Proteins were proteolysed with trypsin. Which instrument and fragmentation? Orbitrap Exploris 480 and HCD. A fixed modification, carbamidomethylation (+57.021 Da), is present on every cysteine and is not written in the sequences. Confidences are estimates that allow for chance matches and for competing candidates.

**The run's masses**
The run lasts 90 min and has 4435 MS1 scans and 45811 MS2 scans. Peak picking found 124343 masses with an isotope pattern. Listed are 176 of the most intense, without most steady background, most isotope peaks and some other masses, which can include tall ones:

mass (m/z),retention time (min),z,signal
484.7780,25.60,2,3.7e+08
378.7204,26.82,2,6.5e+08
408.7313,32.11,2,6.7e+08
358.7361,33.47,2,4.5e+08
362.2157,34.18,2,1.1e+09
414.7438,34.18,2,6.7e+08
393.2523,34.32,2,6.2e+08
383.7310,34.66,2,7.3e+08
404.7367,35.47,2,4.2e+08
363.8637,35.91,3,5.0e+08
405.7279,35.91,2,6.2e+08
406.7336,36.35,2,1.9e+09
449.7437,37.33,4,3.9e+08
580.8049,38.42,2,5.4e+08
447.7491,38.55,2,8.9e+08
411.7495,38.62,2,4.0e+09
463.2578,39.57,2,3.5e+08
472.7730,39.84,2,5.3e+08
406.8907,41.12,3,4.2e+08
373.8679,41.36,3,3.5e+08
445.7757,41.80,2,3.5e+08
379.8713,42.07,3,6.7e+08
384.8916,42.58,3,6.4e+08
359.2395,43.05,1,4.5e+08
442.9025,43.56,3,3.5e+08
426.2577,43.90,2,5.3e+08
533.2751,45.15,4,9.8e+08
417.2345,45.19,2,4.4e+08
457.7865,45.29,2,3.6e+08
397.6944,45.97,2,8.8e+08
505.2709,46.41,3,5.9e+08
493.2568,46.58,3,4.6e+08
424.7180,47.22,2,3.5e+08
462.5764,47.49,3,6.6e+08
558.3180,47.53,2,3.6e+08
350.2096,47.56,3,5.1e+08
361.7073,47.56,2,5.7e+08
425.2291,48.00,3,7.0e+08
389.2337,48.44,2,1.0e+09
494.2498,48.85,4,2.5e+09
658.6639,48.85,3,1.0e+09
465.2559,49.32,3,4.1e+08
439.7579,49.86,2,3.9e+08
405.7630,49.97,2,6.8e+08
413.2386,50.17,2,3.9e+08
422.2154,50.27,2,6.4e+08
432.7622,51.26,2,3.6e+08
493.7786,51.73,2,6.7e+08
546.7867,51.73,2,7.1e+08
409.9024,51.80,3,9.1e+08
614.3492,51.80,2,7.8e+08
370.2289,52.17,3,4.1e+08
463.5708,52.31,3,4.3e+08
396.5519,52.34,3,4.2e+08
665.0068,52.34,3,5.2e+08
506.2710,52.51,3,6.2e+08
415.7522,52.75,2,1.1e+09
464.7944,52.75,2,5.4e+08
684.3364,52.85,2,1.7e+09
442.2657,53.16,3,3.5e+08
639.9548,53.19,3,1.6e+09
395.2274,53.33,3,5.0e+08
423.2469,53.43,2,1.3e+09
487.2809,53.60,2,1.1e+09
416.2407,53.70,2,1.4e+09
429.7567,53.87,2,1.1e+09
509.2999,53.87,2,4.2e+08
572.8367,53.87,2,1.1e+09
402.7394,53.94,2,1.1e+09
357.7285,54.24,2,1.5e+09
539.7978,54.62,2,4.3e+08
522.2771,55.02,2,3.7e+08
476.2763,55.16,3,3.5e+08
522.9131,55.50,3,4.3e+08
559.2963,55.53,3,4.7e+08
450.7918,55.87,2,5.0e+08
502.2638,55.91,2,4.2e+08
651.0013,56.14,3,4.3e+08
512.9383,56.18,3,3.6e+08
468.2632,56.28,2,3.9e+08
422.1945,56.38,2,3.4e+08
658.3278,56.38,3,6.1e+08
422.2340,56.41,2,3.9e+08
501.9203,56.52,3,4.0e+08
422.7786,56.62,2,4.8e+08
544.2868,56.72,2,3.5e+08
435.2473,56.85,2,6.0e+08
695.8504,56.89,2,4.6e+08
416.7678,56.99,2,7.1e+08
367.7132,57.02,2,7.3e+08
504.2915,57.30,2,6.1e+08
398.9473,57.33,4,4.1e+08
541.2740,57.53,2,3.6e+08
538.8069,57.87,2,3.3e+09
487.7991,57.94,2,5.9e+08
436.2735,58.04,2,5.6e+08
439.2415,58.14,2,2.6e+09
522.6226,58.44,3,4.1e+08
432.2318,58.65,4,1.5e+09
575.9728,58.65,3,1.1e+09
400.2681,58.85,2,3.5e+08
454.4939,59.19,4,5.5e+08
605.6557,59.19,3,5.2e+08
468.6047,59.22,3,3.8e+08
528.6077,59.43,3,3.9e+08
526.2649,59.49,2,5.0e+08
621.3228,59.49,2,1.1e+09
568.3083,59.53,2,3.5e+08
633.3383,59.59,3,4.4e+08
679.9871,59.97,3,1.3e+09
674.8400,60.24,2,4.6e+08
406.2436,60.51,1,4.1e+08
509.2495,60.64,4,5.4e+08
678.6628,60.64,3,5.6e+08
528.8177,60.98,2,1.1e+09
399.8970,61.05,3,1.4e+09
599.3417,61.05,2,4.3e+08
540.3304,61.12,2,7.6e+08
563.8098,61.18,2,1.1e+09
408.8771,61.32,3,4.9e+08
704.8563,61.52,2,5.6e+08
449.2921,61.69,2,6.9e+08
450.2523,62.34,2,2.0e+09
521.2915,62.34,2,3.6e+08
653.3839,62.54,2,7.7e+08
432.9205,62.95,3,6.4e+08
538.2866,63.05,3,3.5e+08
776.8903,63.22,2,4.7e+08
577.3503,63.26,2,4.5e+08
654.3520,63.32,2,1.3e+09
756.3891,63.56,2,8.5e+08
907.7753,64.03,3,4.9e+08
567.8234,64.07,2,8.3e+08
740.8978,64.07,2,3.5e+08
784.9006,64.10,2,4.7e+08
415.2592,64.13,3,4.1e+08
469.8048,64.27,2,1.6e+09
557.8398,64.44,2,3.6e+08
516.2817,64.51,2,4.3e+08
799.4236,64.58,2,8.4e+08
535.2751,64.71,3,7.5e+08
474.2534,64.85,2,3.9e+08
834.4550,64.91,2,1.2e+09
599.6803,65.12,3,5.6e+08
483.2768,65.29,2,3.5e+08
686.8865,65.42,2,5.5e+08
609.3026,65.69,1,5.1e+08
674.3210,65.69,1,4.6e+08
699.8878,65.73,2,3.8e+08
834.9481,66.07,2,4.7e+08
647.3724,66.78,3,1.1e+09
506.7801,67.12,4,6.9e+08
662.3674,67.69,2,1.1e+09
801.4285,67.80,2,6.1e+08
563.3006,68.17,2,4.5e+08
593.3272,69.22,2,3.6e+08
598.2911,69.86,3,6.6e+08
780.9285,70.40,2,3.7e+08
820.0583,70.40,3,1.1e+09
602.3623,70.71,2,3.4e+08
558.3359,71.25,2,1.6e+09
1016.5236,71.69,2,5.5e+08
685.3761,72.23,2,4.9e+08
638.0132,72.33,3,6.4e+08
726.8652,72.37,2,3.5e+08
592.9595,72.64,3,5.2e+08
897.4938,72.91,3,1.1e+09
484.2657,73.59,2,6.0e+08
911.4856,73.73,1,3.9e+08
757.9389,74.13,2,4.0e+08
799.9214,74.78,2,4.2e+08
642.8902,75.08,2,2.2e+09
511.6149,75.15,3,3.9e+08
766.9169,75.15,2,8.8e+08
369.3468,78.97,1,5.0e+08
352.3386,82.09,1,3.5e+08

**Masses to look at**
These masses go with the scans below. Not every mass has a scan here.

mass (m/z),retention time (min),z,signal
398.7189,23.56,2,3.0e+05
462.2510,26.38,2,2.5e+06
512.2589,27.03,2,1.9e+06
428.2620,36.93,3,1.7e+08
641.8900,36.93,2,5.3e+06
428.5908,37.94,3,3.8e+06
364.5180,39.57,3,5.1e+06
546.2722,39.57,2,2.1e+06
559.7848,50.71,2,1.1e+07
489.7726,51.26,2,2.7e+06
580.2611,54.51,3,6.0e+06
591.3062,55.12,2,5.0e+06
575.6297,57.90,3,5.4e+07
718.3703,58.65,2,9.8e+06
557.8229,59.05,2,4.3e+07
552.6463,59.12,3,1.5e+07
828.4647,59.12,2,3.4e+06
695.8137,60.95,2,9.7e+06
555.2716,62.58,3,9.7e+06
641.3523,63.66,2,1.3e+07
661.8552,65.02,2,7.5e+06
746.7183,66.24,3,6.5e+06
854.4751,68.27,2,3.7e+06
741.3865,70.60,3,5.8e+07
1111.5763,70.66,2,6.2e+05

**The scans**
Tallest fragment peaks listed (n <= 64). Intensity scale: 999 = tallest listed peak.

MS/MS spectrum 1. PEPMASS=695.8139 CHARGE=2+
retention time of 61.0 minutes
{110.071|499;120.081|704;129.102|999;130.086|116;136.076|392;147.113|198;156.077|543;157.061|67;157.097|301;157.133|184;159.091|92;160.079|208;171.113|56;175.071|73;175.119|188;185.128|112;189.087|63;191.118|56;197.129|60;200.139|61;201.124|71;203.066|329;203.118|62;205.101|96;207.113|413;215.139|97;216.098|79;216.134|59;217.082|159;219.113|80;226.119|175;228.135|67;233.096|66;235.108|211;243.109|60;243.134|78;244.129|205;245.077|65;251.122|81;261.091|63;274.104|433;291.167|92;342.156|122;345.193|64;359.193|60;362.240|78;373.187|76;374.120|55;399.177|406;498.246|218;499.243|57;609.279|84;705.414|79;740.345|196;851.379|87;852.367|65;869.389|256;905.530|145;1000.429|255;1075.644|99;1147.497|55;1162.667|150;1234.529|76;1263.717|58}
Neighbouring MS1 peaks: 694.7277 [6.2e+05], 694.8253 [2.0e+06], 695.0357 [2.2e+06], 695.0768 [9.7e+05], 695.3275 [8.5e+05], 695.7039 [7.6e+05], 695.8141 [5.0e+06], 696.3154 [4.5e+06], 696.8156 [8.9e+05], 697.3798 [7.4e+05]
Peak annotations: Imm-H 110.071, Imm-F 120.081, a2 129.102, y1 156.077, b2 157.097, Imm-W 159.091, int. QV-CO 200.139, int. SF-CO 207.113, a3 216.134, b3-H2O 226.119, int. QV 228.135, int. ME-CO 233.096, int. SF 235.108, int. NQ 243.109, b3 244.129, int. ME 261.091, y2 342.156, b4-H2O 373.187, y3 399.177, y4 498.246, y5-NH3 609.279, y6 740.345, y7-H2O 851.379, y7-NH3 852.367, y7 869.389, y8 1000.429, y9 1147.497, y10 1234.529
Interpretation: GVSFMENQVGWH [firm]

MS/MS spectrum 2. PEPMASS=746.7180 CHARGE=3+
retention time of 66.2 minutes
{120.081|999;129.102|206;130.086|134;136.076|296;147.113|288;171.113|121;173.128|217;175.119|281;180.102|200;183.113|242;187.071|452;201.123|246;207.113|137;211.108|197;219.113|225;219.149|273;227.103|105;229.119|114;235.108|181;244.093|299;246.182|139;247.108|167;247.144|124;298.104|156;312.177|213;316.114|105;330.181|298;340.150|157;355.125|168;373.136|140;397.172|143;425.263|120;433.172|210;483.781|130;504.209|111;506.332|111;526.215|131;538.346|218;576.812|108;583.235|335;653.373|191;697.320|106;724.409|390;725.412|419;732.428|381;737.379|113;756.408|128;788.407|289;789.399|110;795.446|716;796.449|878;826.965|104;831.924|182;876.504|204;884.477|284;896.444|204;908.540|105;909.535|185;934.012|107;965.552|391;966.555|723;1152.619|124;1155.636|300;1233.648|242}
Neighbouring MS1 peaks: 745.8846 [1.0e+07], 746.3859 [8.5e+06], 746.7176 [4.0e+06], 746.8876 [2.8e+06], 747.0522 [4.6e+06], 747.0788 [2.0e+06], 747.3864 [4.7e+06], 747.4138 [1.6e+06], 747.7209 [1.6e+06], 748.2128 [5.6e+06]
Peak annotations: Imm-F 120.081, y1-H2O 129.102, y1-NH3 130.086, y1 147.113, a2 173.128, b2-H2O 183.113, b2 201.123, y2 246.182, b3-H2O 330.181, y4 506.332, b12^2+ 697.320, y6 732.428, y13-CH4SO^2+ 756.408, y13^2+ 788.407, y14^2+ 831.924, y15^2+ 896.444
Interpretation: ISFVESPENM[Oxidation]DKIPELFVK [firm]

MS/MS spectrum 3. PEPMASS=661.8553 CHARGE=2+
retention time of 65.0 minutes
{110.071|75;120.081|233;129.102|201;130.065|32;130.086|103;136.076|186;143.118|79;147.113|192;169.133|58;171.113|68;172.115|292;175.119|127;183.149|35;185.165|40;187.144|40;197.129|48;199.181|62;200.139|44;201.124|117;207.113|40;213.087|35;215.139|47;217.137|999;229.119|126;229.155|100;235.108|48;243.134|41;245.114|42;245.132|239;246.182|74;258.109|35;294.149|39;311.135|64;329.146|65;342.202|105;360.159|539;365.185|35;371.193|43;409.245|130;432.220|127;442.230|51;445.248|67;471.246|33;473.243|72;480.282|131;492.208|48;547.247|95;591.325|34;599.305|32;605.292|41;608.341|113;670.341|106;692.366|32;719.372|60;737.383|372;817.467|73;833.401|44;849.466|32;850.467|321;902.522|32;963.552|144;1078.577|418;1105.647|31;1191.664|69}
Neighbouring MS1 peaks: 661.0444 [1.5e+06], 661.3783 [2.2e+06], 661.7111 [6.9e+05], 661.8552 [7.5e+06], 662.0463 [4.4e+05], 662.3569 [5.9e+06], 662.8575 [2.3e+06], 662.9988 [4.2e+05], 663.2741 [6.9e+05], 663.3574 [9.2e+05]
Peak annotations: y1-H2O 129.102, y1-NH3 130.086, Imm-Y 136.076, y1 147.113, int. LD-CO 201.124, int. AY-CO 207.113, int. IE-CO 215.139, a2 217.137, int. LD 229.119, y2-NH3 229.155, int. AY 235.108, int. IE 243.134, b2 245.132, y2 246.182, int. EQ 258.109, int. EQA-H2O 311.135, int. EQA 329.146, int. LDL 342.202, b3 360.159, int. IEQ 371.193, y3 409.245, int. IEQA 442.230, a4 445.248, int. DLIE 471.246, b4 473.243, y4 480.282, int. EQAY 492.208, y5 608.341, y6-H2O 719.372, y6 737.383, y7 850.467, y8 963.552, y9 1078.577, y10 1191.664
Interpretation: MLDLIEQAYVK [firm]

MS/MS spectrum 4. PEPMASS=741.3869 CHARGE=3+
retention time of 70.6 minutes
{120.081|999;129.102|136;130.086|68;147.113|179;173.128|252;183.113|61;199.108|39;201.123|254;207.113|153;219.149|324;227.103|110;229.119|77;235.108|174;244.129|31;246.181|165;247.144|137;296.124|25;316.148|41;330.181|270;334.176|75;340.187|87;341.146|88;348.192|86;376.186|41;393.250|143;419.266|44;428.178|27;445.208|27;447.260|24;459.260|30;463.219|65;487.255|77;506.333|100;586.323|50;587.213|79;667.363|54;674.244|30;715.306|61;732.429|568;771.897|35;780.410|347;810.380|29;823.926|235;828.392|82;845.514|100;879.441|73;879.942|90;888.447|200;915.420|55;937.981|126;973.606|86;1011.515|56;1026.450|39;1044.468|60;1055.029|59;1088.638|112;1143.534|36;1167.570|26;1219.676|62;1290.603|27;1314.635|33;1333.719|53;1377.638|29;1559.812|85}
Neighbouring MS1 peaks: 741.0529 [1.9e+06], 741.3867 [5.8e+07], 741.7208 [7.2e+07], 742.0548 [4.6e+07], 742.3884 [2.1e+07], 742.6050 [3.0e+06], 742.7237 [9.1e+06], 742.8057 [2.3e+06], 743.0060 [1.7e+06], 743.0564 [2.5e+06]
Compared with scan 2, the neutral mass is about 15.99 Da lighter. Shared peaks include scan 2's b2, y1, y2, y4 and y6. Shifted by that mass, divided by the ion's charge: scan 2's y13^2+ to 780.410, y14^2+ to 823.926, y15^2+ to 888.447.
Peak annotations: Imm-F 120.081, y1-H2O 129.102, y1-NH3 130.086, y1 147.113, a2 173.128, b2-H2O 183.113, int. PE-CO 199.108, b2 201.123, int. SF-CO 207.113, int. FV-CO 219.149, int. PE 227.103, int. VE 229.119, int. SF 235.108, int. DK 244.129, y2 246.181, int. FV 247.144, int. VES 316.148, b3-H2O 330.181, int. SFV 334.176, int. IPE 340.187, int. PEN 341.146, b3 348.192, int. FVE 376.186, y3 393.250, a4 419.266, int. SPEN 428.178, b4 447.260, int. SFVE 463.219, int. PELF 487.255, y4 506.333, int. PELFV 586.323, int. PENMD 587.213, y11^2+ 667.363, int. PENMDK 715.306, y6 732.429, y13-NH3^2+ 771.897, y13^2+ 780.410, y14^2+ 823.926, y7 845.514, y15-H2O^2+ 879.441, y15-NH3^2+ 879.942, y15^2+ 888.447, y16^2+ 937.981, y8 973.606, y17^2+ 1011.515, y18^2+ 1055.029, y9 1088.638, y10 1219.676, y11 1333.719, b12 1377.638, y13 1559.812
Interpretation: ISFVESPENMDKIPELFVK [firm]

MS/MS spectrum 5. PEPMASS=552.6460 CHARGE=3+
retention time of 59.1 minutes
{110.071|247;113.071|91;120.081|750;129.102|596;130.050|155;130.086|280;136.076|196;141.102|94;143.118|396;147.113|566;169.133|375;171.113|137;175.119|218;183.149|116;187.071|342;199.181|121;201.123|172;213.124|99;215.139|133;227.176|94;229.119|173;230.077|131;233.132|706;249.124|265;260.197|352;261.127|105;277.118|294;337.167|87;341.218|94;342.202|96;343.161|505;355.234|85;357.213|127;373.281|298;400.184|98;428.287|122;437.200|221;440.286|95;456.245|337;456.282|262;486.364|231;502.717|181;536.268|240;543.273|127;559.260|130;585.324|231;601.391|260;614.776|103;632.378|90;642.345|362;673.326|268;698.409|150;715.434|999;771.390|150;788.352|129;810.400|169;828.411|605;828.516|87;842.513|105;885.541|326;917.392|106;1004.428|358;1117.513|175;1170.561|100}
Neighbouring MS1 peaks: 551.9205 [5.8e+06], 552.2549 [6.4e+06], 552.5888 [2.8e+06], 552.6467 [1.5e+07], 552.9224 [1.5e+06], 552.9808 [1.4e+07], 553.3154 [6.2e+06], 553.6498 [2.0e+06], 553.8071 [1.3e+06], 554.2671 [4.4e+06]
Peak annotations: y1-H2O 129.102, y1-NH3 130.086, y1 147.113, y2 260.197, int. DIL 342.202, int. LND 343.161, b3 357.213, y3 373.281, int. GLND 400.184, a4 428.287, int. LNDI 456.245, b4 456.282, y4 486.364, b5 585.324, y5 601.391, b6 642.345, y6-NH3 698.409, y6 715.434, b7 771.390, b8-H2O 810.400, b8 828.411, y7 828.516, y8 885.541, b11 1170.561
Interpretation: KVEVEGEGLNDILIK [firm]
Further peaks fit a co-eluting peptide: M[Oxidation]IFELSEDHVMMR, charge 3, m/z 551.92; its peaks: y1 175.119, b2 261.127, y3 437.200, y4 536.268, y5 673.326, y6 788.352, y7 917.392, y8 1004.428, y9 1117.513

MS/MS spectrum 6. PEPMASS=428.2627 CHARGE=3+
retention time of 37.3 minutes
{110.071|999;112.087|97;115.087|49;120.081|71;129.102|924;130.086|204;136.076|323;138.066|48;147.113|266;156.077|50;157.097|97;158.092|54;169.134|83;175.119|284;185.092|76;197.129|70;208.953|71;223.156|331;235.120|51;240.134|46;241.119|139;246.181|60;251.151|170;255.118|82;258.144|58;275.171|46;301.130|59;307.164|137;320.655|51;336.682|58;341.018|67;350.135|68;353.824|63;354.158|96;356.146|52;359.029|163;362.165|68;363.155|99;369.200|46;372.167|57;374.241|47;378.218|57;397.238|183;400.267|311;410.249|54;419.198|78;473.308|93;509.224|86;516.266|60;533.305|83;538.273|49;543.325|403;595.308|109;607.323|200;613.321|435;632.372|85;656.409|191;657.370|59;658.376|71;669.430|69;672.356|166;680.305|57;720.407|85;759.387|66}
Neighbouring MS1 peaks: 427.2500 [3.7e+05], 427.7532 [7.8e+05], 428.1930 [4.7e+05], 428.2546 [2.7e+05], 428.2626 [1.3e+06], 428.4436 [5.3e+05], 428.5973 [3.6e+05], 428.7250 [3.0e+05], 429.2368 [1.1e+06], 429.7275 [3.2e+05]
Peak annotations: y1-H2O 129.102, y1-NH3 130.086, y1 147.113, y2-NH3 258.144, y2 275.171, y3 374.241, y4 473.308, y6 669.430
Interpretation: KIDKEPVVVQK [good]

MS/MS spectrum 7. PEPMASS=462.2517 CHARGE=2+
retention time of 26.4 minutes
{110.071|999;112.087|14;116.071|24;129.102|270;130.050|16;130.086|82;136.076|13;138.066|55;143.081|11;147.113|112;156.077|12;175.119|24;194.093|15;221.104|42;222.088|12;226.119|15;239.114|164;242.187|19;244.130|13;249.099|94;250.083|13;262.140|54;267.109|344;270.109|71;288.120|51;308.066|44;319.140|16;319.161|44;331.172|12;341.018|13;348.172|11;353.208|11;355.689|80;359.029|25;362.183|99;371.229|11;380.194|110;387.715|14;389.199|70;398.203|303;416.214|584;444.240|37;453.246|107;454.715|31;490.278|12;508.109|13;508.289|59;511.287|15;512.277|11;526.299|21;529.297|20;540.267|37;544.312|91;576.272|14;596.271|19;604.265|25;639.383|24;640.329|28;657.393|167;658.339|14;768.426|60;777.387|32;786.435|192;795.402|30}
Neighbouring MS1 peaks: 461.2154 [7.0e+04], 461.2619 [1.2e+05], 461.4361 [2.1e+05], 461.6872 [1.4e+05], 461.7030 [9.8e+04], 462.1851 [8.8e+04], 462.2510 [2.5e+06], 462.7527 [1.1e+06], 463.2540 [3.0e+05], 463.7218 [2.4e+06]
Peak annotations: Imm-H 110.071, y1-H2O 129.102, y1-NH3 130.086, y1 147.113, a2 239.114, int. LK 242.187, y2-H2O 244.130, b2-H2O 249.099, y2 262.140, b2 267.109, int. PGD 270.109, y3 319.161, b3-H2O 362.183, int. ELK 371.229, b3 380.194, b7^2+ 389.199, y4-H2O 398.203, y4 416.214, prec-H2O^2+ 453.246, b4-H2O 490.278, b4 508.289, y5-H2O 526.299, y5 544.312, y6-H2O 639.383, y6 657.393, y7-H2O 768.426, b7 777.387, y7 786.435
Interpretation: HELKPGDK [firm]

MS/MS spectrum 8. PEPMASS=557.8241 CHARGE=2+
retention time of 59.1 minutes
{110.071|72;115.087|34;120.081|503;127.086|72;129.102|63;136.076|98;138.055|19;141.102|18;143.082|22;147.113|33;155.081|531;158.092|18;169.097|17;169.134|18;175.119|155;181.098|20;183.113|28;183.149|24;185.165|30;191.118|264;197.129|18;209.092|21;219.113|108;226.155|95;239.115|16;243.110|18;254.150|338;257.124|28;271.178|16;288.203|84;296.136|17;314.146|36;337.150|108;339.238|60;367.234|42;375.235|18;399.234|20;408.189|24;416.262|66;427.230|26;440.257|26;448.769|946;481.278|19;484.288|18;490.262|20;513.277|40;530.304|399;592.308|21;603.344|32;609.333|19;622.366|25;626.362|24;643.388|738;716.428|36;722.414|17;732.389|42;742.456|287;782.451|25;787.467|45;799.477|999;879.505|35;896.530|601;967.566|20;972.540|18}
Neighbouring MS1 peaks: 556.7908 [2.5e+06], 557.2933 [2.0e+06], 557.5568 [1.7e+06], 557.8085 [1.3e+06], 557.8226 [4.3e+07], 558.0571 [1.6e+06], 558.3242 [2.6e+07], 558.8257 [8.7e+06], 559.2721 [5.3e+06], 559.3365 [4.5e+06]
Peak annotations: Imm-F 120.081, int. PG-CO 127.086, int. AP-CO 141.102, int. PG 155.081, y1-NH3 158.092, int. AP 169.097, y1 175.119, a2 191.118, b2 219.113, int. NQ 243.110, int. PGV 254.150, y2-NH3 271.178, y2 288.203, int. PGVL 367.234, y3-NH3 399.234, y3 416.262, y8-NH3^2+ 440.257, y8^2+ 448.769, int. PGVLN 481.278, y9^2+ 484.288, y4-NH3 513.277, y4 530.304, int. PGVLNQ 609.333, y5-NH3 626.362, y5 643.388, y6 742.456, y7-NH3 782.451, y7 799.477, y8-NH3 879.505, y8 896.530, y9 967.566
Interpretation: FAPGVLNQLR [firm]
Further peaks fit a co-eluting peptide: AAGQALLDSLR, charge 2, m/z 557.81; its peaks: b2 143.082, y3 375.235, y4 490.262, y5 603.344, y6 716.428, y7 787.467, y9 972.540

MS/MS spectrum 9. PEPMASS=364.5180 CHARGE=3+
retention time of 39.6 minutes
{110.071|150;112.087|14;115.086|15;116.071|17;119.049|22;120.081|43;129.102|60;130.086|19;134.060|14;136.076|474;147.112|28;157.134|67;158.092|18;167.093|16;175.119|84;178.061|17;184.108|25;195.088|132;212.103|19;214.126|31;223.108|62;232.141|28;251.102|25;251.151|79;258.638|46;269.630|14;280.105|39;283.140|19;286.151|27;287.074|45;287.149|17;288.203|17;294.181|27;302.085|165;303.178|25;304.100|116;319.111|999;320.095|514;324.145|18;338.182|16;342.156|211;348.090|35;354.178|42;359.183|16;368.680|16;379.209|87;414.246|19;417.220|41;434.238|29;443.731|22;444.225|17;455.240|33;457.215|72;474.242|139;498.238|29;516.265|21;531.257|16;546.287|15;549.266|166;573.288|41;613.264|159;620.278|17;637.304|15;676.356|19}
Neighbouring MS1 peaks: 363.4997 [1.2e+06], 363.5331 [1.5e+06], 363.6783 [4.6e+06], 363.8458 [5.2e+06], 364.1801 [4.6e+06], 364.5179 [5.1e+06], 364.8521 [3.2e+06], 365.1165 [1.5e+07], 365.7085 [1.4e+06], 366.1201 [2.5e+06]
Peak annotations: Imm-H 110.071, Imm-R-NH3 112.087, Imm-F 120.081, Imm-Y 136.076, y1-NH3 158.092, a2 167.093, y1 175.119, b2 195.088, y2-NH3 286.151, y2 303.178, b3-H2O 324.145, b3 342.156, y3 417.220, b4 455.240, y4-NH3 457.215, y4 474.242, y5-NH3 620.278, y5 637.304
Interpretation: GHFIYGNQR [firm]

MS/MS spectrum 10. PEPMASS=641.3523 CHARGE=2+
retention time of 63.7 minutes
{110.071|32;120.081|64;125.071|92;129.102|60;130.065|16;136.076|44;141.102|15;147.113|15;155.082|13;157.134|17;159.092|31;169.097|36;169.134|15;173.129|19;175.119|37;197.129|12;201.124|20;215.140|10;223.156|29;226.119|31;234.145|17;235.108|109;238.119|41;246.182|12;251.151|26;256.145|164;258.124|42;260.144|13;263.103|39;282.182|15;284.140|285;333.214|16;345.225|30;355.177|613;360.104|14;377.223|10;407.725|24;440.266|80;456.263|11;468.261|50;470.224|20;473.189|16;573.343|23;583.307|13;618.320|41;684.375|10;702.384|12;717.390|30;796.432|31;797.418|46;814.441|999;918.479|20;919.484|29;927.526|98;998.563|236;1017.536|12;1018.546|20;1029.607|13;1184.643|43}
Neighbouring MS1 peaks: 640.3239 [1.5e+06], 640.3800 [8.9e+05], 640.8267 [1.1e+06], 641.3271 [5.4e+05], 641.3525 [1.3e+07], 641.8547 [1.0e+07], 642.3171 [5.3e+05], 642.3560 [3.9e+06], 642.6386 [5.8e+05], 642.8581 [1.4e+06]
Peak annotations: Imm-W 159.092, int. PV-CO 169.134, y1 175.119, int. PV 197.129, a2 256.145, int. WA 258.124, int. AIP 282.182, b2 284.140, y3 345.225, b3 355.177, y8^2+ 407.725, a4 440.266, b4 468.261, int. PVGSE 470.224, int. PVGSEI 583.307, y6 618.320, y7 717.390, y8-H2O 796.432, y8-NH3 797.418, y8 814.441, y9 927.526, y10 998.563, y11 1184.643
Interpretation: PWAIPVGSEIGR [firm]

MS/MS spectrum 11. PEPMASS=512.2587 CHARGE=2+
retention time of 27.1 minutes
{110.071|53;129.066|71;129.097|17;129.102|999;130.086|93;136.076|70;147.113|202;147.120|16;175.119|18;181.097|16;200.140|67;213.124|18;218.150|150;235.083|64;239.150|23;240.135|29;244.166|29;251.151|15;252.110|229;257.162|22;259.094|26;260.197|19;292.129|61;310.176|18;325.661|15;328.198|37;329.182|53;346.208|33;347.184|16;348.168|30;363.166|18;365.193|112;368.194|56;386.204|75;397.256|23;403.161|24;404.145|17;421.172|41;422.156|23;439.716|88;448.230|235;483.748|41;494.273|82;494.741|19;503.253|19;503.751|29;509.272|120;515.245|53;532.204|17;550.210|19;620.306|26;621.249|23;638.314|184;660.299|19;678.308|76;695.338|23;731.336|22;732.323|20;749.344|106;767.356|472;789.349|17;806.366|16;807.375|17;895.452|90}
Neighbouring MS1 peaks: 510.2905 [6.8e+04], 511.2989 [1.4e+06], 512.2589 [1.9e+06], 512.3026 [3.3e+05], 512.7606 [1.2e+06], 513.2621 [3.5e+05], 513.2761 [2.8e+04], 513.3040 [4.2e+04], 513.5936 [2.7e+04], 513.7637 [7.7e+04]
Peak annotations: b2 129.066, y1-H2O 129.102, y1-NH3 130.086, Imm-Y 136.076, y1 147.113, y2-H2O 200.140, y2 218.150, b3-H2O 239.150, b3-NH3 240.135, b3 257.162, int. EE 259.094, int. YQ 292.129, y3-H2O 328.198, y3-NH3 329.182, y3 346.208, int. YQA 363.166, b4-H2O 368.194, b4 386.204, int. EYQ-H2O 403.161, int. EEY-H2O 404.145, int. EYQ 421.172, int. EEY 422.156, y7-NH3^2+ 439.716, y7^2+ 448.230, y8^2+ 483.748, prec-H2O^2+ 503.253, prec-NH3^2+ 503.751, y4 509.272, b5 515.245, int. EEYQ 550.210, y5-H2O 620.306, y5 638.314, b6-H2O 660.299, b6 678.308, y6-H2O 749.344, y6 767.356, b7-NH3 789.349, b7 806.366, y7 895.452
Interpretation: GAKEEYQAK [firm]

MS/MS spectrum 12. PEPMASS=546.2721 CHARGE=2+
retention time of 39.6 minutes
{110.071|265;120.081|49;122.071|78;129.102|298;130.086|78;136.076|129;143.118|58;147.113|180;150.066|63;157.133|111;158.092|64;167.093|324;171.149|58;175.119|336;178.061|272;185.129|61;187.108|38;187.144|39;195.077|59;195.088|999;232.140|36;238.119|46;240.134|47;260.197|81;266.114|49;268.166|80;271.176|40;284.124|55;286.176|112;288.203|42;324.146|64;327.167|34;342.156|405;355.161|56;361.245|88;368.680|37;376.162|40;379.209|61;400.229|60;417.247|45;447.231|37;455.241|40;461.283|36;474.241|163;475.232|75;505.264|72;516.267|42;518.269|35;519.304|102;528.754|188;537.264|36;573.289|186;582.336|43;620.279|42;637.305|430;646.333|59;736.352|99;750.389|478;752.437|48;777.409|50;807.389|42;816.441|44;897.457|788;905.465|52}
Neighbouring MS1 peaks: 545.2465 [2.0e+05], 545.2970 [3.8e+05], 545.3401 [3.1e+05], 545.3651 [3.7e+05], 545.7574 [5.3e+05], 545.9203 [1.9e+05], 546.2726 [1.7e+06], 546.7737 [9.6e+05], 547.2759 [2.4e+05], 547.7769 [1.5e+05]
The same neutral mass as scan 9, in a different charge state and at about the same time. Recurring here: scan 9's b2, b3, b4, y1, y4 and y5.
Peak annotations: Imm-H 110.071, Imm-F 120.081, Imm-Y 136.076, y1-NH3 158.092, a2 167.093, y1 175.119, b2 195.088, b3-H2O 324.146, b3 342.156, b4 455.241, y4 474.241, prec-H2O^2+ 537.264, y5-NH3 620.279, y5 637.305, y6 750.389, y7 897.457
Interpretation: GHFIYGNQR [firm]

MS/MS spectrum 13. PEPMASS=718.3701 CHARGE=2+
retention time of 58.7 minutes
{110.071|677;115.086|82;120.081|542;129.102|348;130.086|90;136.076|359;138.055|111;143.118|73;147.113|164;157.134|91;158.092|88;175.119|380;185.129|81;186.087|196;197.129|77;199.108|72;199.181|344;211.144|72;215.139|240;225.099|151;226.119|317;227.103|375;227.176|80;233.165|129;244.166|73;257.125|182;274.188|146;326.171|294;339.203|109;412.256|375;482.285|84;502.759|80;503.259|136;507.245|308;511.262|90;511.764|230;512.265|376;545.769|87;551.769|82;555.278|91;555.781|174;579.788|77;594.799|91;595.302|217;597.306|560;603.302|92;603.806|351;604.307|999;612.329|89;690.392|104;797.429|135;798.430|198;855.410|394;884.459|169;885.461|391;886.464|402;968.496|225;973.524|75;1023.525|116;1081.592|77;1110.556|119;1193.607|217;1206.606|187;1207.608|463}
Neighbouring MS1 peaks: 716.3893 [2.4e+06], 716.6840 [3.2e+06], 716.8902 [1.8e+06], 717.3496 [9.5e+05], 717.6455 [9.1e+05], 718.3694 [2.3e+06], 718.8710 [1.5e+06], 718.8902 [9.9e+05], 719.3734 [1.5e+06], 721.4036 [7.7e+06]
Peak annotations: Imm-H 110.071, y1-NH3 158.092, y1 175.119, a2 215.139, y2 274.188, int. LPQ 339.203, y9^2+ 597.306, y6 855.410, b7-H2O 886.464, y7 968.496, y9 1193.607
Interpretation: ELPQIHWEEVR [firm]

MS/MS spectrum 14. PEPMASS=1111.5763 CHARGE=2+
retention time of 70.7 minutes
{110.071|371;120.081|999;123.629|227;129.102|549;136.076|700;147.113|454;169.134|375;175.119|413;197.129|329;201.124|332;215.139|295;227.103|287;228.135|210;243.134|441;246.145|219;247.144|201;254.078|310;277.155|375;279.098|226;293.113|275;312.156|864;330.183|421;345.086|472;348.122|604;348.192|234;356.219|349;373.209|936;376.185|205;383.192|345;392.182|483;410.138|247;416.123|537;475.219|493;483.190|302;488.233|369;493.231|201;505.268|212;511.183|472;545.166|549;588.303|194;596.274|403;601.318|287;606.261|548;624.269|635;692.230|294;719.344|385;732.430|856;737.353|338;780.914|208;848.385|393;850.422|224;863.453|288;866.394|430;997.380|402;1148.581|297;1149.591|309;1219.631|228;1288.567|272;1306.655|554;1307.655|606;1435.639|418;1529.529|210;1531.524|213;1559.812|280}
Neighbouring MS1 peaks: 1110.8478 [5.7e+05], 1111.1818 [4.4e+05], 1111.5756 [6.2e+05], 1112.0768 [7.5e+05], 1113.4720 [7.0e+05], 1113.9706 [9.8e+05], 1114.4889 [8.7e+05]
The same neutral mass as scan 4, at another charge and at about the same time. The peaks in common include that scan's b2, b3, y1, y6 and y13.
Peak annotations: Imm-F 120.081, y1-H2O 129.102, y1 147.113, b2 201.124, b3-H2O 330.183, b3 348.192, y6 732.430, b13-NH3^2+ 737.353, y13 1559.812
Interpretation: ISFVESPENMDKIPELFVK [good]

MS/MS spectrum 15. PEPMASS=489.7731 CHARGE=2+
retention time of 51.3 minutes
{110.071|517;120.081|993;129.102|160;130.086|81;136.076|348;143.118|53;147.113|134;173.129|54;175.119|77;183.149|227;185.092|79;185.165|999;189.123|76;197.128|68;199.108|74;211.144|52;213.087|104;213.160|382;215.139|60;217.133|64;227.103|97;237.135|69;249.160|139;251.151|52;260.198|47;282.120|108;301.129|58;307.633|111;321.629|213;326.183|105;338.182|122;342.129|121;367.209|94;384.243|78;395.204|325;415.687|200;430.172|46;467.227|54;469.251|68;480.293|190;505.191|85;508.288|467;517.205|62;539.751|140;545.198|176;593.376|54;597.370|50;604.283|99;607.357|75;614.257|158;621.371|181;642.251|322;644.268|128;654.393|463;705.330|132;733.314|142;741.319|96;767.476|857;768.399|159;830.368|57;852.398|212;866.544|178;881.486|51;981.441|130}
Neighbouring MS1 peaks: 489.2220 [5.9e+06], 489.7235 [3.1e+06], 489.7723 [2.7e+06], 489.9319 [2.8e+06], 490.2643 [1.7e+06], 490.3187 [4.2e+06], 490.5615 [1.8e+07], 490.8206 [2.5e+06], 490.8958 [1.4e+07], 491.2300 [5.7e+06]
Peak annotations: Imm-H 110.071, y1-H2O 129.102, y1-NH3 130.086, y1 147.113, a2 183.149, b2 211.144, y5 469.251, y8 768.399, y9 881.486
Interpretation: PIALDHGAGK [tentative]

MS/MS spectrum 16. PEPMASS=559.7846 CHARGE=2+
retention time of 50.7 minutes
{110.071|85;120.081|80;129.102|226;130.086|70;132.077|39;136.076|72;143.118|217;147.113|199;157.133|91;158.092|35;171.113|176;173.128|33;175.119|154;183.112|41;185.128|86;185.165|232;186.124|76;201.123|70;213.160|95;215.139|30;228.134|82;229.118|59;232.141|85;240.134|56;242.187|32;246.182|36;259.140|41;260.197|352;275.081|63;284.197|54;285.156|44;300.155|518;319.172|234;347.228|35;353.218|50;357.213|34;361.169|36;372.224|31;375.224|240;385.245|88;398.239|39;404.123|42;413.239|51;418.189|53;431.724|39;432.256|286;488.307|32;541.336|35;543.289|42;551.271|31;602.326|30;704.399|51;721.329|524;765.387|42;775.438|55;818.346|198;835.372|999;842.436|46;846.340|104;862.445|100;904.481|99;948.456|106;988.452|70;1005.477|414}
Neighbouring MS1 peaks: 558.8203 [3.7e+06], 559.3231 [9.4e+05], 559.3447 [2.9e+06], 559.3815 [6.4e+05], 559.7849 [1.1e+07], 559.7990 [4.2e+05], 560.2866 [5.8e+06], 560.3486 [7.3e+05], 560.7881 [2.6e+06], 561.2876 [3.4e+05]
Peak annotations: a2 143.118, y1-NH3 158.092, b2 171.113, int. LS-CO 173.128, y1 175.119, int. LS-H2O 183.112, int. LS 201.123, int. IN 228.134, y2 232.141, int. NC 275.081, b3 284.197, int. GIN 285.156, y3 319.172, y6^2+ 361.169, b4 398.239, int. NCE 404.123, y7^2+ 418.189, y4 432.256, y5-H2O 543.289, prec-NH3^2+ 551.271, y6 721.329, y7-NH3 818.346, y7 835.372, y8 948.456, y9-NH3 988.452, y9 1005.477
Interpretation: LGINCELSGR [firm]

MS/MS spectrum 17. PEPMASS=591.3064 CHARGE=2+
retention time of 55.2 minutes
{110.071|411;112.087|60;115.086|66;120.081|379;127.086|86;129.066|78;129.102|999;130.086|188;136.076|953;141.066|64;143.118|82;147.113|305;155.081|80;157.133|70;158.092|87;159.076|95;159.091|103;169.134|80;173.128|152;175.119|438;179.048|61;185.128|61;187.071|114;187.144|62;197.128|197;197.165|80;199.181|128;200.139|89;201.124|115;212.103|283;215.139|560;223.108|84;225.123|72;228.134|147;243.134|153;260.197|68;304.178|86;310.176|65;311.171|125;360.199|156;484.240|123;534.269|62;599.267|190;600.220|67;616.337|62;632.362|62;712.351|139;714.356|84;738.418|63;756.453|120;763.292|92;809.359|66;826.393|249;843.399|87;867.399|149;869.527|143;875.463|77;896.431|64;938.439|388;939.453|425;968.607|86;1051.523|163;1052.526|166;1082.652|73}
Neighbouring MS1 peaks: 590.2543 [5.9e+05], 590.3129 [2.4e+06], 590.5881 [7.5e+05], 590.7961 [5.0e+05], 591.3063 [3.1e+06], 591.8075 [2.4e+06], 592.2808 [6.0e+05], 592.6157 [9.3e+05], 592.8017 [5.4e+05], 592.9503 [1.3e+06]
Peak annotations: y1-H2O 129.102, y1-NH3 130.086, Imm-Y 136.076, y1 147.113, a2 215.139, b2-H2O 225.123, b2 243.134, y2 310.176, y4 484.240, y5 599.267, y6 712.351, y7-NH3 809.359, y7 826.393
Interpretation: EILNIDSSYK [firm]
Further peaks fit a co-eluting peptide: KLAGFEMIDR, charge 2, m/z 590.31; its peaks: y1 175.119, y4 534.269, y7 867.399, y8 938.439, y9 1051.523

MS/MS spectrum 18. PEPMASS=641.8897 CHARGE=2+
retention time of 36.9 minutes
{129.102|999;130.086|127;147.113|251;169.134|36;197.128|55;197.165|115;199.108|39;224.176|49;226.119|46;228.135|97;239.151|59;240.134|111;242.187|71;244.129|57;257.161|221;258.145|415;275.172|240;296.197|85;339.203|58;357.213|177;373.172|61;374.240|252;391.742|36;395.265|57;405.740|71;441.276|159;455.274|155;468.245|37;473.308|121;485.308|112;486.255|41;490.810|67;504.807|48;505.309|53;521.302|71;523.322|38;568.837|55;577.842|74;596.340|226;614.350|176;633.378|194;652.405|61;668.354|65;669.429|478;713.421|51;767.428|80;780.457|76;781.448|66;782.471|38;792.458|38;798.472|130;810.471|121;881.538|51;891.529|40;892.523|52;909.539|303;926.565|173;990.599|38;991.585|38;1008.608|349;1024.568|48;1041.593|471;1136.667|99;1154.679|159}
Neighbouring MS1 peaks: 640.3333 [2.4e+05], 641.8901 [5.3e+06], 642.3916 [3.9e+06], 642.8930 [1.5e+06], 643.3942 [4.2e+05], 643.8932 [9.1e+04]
Same neutral mass as scan 6, in a different charge state and at about the same time. Recurring here: that scan's y1, y2, y3, y4 and y6.
Peak annotations: y1-H2O 129.102, y1-NH3 130.086, y1 147.113, int. PV-CO 169.134, int. PV 197.128, b2-H2O 224.176, int. VQ 228.135, b2 242.187, int. DK 244.129, y2-H2O 257.161, y2-NH3 258.145, y2 275.172, int. PVV 296.197, b3-H2O 339.203, b3 357.213, int. DKE 373.172, y3 374.240, int. PVVV 395.265, b7^2+ 405.740, b8^2+ 455.274, y4 473.308, b4 485.308, int. IDKE 486.255, b9^2+ 504.807, b9^2+ iso1 505.309, y9^2+ 521.302, int. PVVVQ 523.322, b10^2+ 568.837, y10^2+ 577.842, b5-H2O 596.340, b5 614.350, prec-NH3^2+ 633.378, y6-NH3 652.405, y6 669.429, y7-H2O 780.457, y7-NH3 781.448, a7 782.471, b7-H2O 792.458, y7 798.472, b7 810.471, b8-H2O 891.529, b8 909.539, y8 926.565, b9-H2O 990.599, b9-NH3 991.585, b9 1008.608, y9-NH3 1024.568, y9 1041.593, b10 1136.667, y10 1154.679
Interpretation: KIDKEPVVVQK [firm]

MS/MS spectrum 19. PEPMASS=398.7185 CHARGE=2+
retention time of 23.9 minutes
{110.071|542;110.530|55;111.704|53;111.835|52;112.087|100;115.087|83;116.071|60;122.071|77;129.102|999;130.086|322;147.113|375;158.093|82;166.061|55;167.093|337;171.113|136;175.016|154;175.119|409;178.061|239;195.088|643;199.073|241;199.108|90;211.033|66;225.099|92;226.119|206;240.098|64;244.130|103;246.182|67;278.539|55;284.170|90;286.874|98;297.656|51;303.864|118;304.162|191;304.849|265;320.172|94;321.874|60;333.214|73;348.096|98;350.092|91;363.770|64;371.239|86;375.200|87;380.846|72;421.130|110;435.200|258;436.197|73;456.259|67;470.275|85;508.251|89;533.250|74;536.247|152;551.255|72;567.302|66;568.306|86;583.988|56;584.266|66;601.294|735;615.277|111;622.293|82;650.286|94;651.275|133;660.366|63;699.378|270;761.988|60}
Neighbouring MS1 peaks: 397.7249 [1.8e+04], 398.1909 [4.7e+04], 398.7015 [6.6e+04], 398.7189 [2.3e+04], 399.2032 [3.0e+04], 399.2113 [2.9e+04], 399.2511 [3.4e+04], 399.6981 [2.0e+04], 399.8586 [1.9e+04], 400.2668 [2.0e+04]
Peak annotations: none made
Interpretation: unknown

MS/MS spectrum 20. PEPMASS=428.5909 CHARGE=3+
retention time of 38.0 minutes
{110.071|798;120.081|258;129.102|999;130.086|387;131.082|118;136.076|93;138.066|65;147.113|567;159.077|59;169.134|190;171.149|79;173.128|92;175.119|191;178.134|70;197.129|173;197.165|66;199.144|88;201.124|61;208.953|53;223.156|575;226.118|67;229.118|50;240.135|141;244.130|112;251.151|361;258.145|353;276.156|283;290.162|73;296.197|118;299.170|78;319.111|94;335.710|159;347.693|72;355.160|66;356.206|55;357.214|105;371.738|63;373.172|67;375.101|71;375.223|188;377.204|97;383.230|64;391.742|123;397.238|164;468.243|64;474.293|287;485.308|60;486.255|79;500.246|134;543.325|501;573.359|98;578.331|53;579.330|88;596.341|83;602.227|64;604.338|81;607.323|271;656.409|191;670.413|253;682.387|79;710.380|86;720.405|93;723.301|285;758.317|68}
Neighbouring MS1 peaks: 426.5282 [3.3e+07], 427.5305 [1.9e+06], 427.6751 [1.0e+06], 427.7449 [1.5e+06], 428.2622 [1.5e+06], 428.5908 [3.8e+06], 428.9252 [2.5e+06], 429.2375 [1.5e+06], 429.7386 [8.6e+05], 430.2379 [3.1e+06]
Relative to scan 6, the neutral mass is about 0.98 Da heavier. The peaks in common include that scan's y1. Shifted by that mass: scan 6's y2 to 276.156, y3 to 375.223, y4 to 474.293, y6 to 670.413.
Peak annotations: y1-H2O 129.102, y1-NH3 130.086, y1 147.113, y2-H2O 258.145, y2 276.156, int. PVV 296.197, b5-NH3^2+ 299.170, y6^2+ 335.710, b6-NH3^2+ 347.693, int. DKE-H2O 355.160, b6^2+ 356.206, b3 357.214, int. DKE 373.172, y3 375.223, y4 474.293, b4 485.308, int. IDKE 486.255, y5 573.359, y10^2+ 578.331, b5-H2O 596.341, y6 670.413
Interpretation: KIDKEPVVVQ[Deamidated]K [firm]

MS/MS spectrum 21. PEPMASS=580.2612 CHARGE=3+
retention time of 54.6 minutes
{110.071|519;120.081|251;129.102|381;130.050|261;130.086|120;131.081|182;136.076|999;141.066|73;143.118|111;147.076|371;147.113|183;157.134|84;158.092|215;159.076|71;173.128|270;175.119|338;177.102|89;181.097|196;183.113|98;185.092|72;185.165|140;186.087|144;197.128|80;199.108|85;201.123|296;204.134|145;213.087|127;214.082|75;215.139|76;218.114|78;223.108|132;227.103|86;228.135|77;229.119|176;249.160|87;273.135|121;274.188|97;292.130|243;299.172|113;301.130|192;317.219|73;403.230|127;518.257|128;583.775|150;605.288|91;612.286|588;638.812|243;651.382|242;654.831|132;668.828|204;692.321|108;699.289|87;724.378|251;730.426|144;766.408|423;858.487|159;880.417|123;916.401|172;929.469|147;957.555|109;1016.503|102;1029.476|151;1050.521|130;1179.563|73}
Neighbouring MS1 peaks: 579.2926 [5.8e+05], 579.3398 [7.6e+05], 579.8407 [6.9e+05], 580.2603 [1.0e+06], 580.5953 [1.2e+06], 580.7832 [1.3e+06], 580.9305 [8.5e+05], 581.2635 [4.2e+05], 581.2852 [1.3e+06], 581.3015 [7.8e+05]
Peak annotations: Imm-H 110.071, Imm-F 120.081, y1-NH3 158.092, y1 175.119, a2 201.123, b2 229.119, y11^2+ 699.289, y6 724.378
Interpretation: VEICSECHPFFTGR [tentative]

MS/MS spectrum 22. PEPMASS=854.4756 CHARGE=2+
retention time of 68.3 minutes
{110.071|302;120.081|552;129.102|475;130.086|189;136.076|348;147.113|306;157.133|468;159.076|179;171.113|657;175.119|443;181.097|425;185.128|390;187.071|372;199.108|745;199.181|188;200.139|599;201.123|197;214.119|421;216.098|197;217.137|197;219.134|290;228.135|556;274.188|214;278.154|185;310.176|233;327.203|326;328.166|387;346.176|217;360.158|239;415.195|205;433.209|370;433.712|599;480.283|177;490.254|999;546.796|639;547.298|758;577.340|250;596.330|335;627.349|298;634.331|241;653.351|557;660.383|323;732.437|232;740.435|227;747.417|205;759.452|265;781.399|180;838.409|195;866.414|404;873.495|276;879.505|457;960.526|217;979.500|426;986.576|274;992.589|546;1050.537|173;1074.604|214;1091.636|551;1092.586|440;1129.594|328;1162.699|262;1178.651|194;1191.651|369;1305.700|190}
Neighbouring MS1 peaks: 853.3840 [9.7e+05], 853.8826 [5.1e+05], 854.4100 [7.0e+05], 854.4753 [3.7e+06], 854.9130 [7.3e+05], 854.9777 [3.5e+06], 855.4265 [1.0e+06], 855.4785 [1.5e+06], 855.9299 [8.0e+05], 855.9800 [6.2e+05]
Peak annotations: Imm-H 110.071, Imm-F 120.081, a2 157.133, b2 185.128, y2-H2O 201.123, y2 219.134, b10 1050.537, y10-NH3 1074.604, y11 1178.651
Interpretation: IAPTFSPAQHIIVNLS [fair]

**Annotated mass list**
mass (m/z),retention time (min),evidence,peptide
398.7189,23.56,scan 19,unknown
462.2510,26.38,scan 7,HELKPGDK
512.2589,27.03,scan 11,GAKEEYQAK
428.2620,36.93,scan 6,KIDKEPVVVQK
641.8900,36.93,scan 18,KIDKEPVVVQK
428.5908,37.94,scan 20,KIDKEPVVVQ[Deamidated]K
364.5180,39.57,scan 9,GHFIYGNQR
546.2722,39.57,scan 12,GHFIYGNQR
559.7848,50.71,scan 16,LGINCELSGR
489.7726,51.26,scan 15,PIALDHGAGK (uncertain)
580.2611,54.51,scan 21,VEICSECHPFFTGR (uncertain)
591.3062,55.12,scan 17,EILNIDSSYK
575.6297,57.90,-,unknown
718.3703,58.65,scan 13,ELPQIHWEEVR
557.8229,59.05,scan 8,FAPGVLNQLR
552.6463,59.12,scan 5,KVEVEGEGLNDILIK
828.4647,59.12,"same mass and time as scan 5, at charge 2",KVEVEGEGLNDILIK
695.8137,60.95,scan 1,GVSFMENQVGWH
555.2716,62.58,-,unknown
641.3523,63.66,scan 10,PWAIPVGSEIGR
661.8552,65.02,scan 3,MLDLIEQAYVK
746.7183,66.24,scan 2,ISFVESPENM[Oxidation]DKIPELFVK
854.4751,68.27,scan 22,IAPTFSPAQHIIVNLS (uncertain)
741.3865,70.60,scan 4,ISFVESPENMDKIPELFVK
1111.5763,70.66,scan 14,ISFVESPENMDKIPELFVK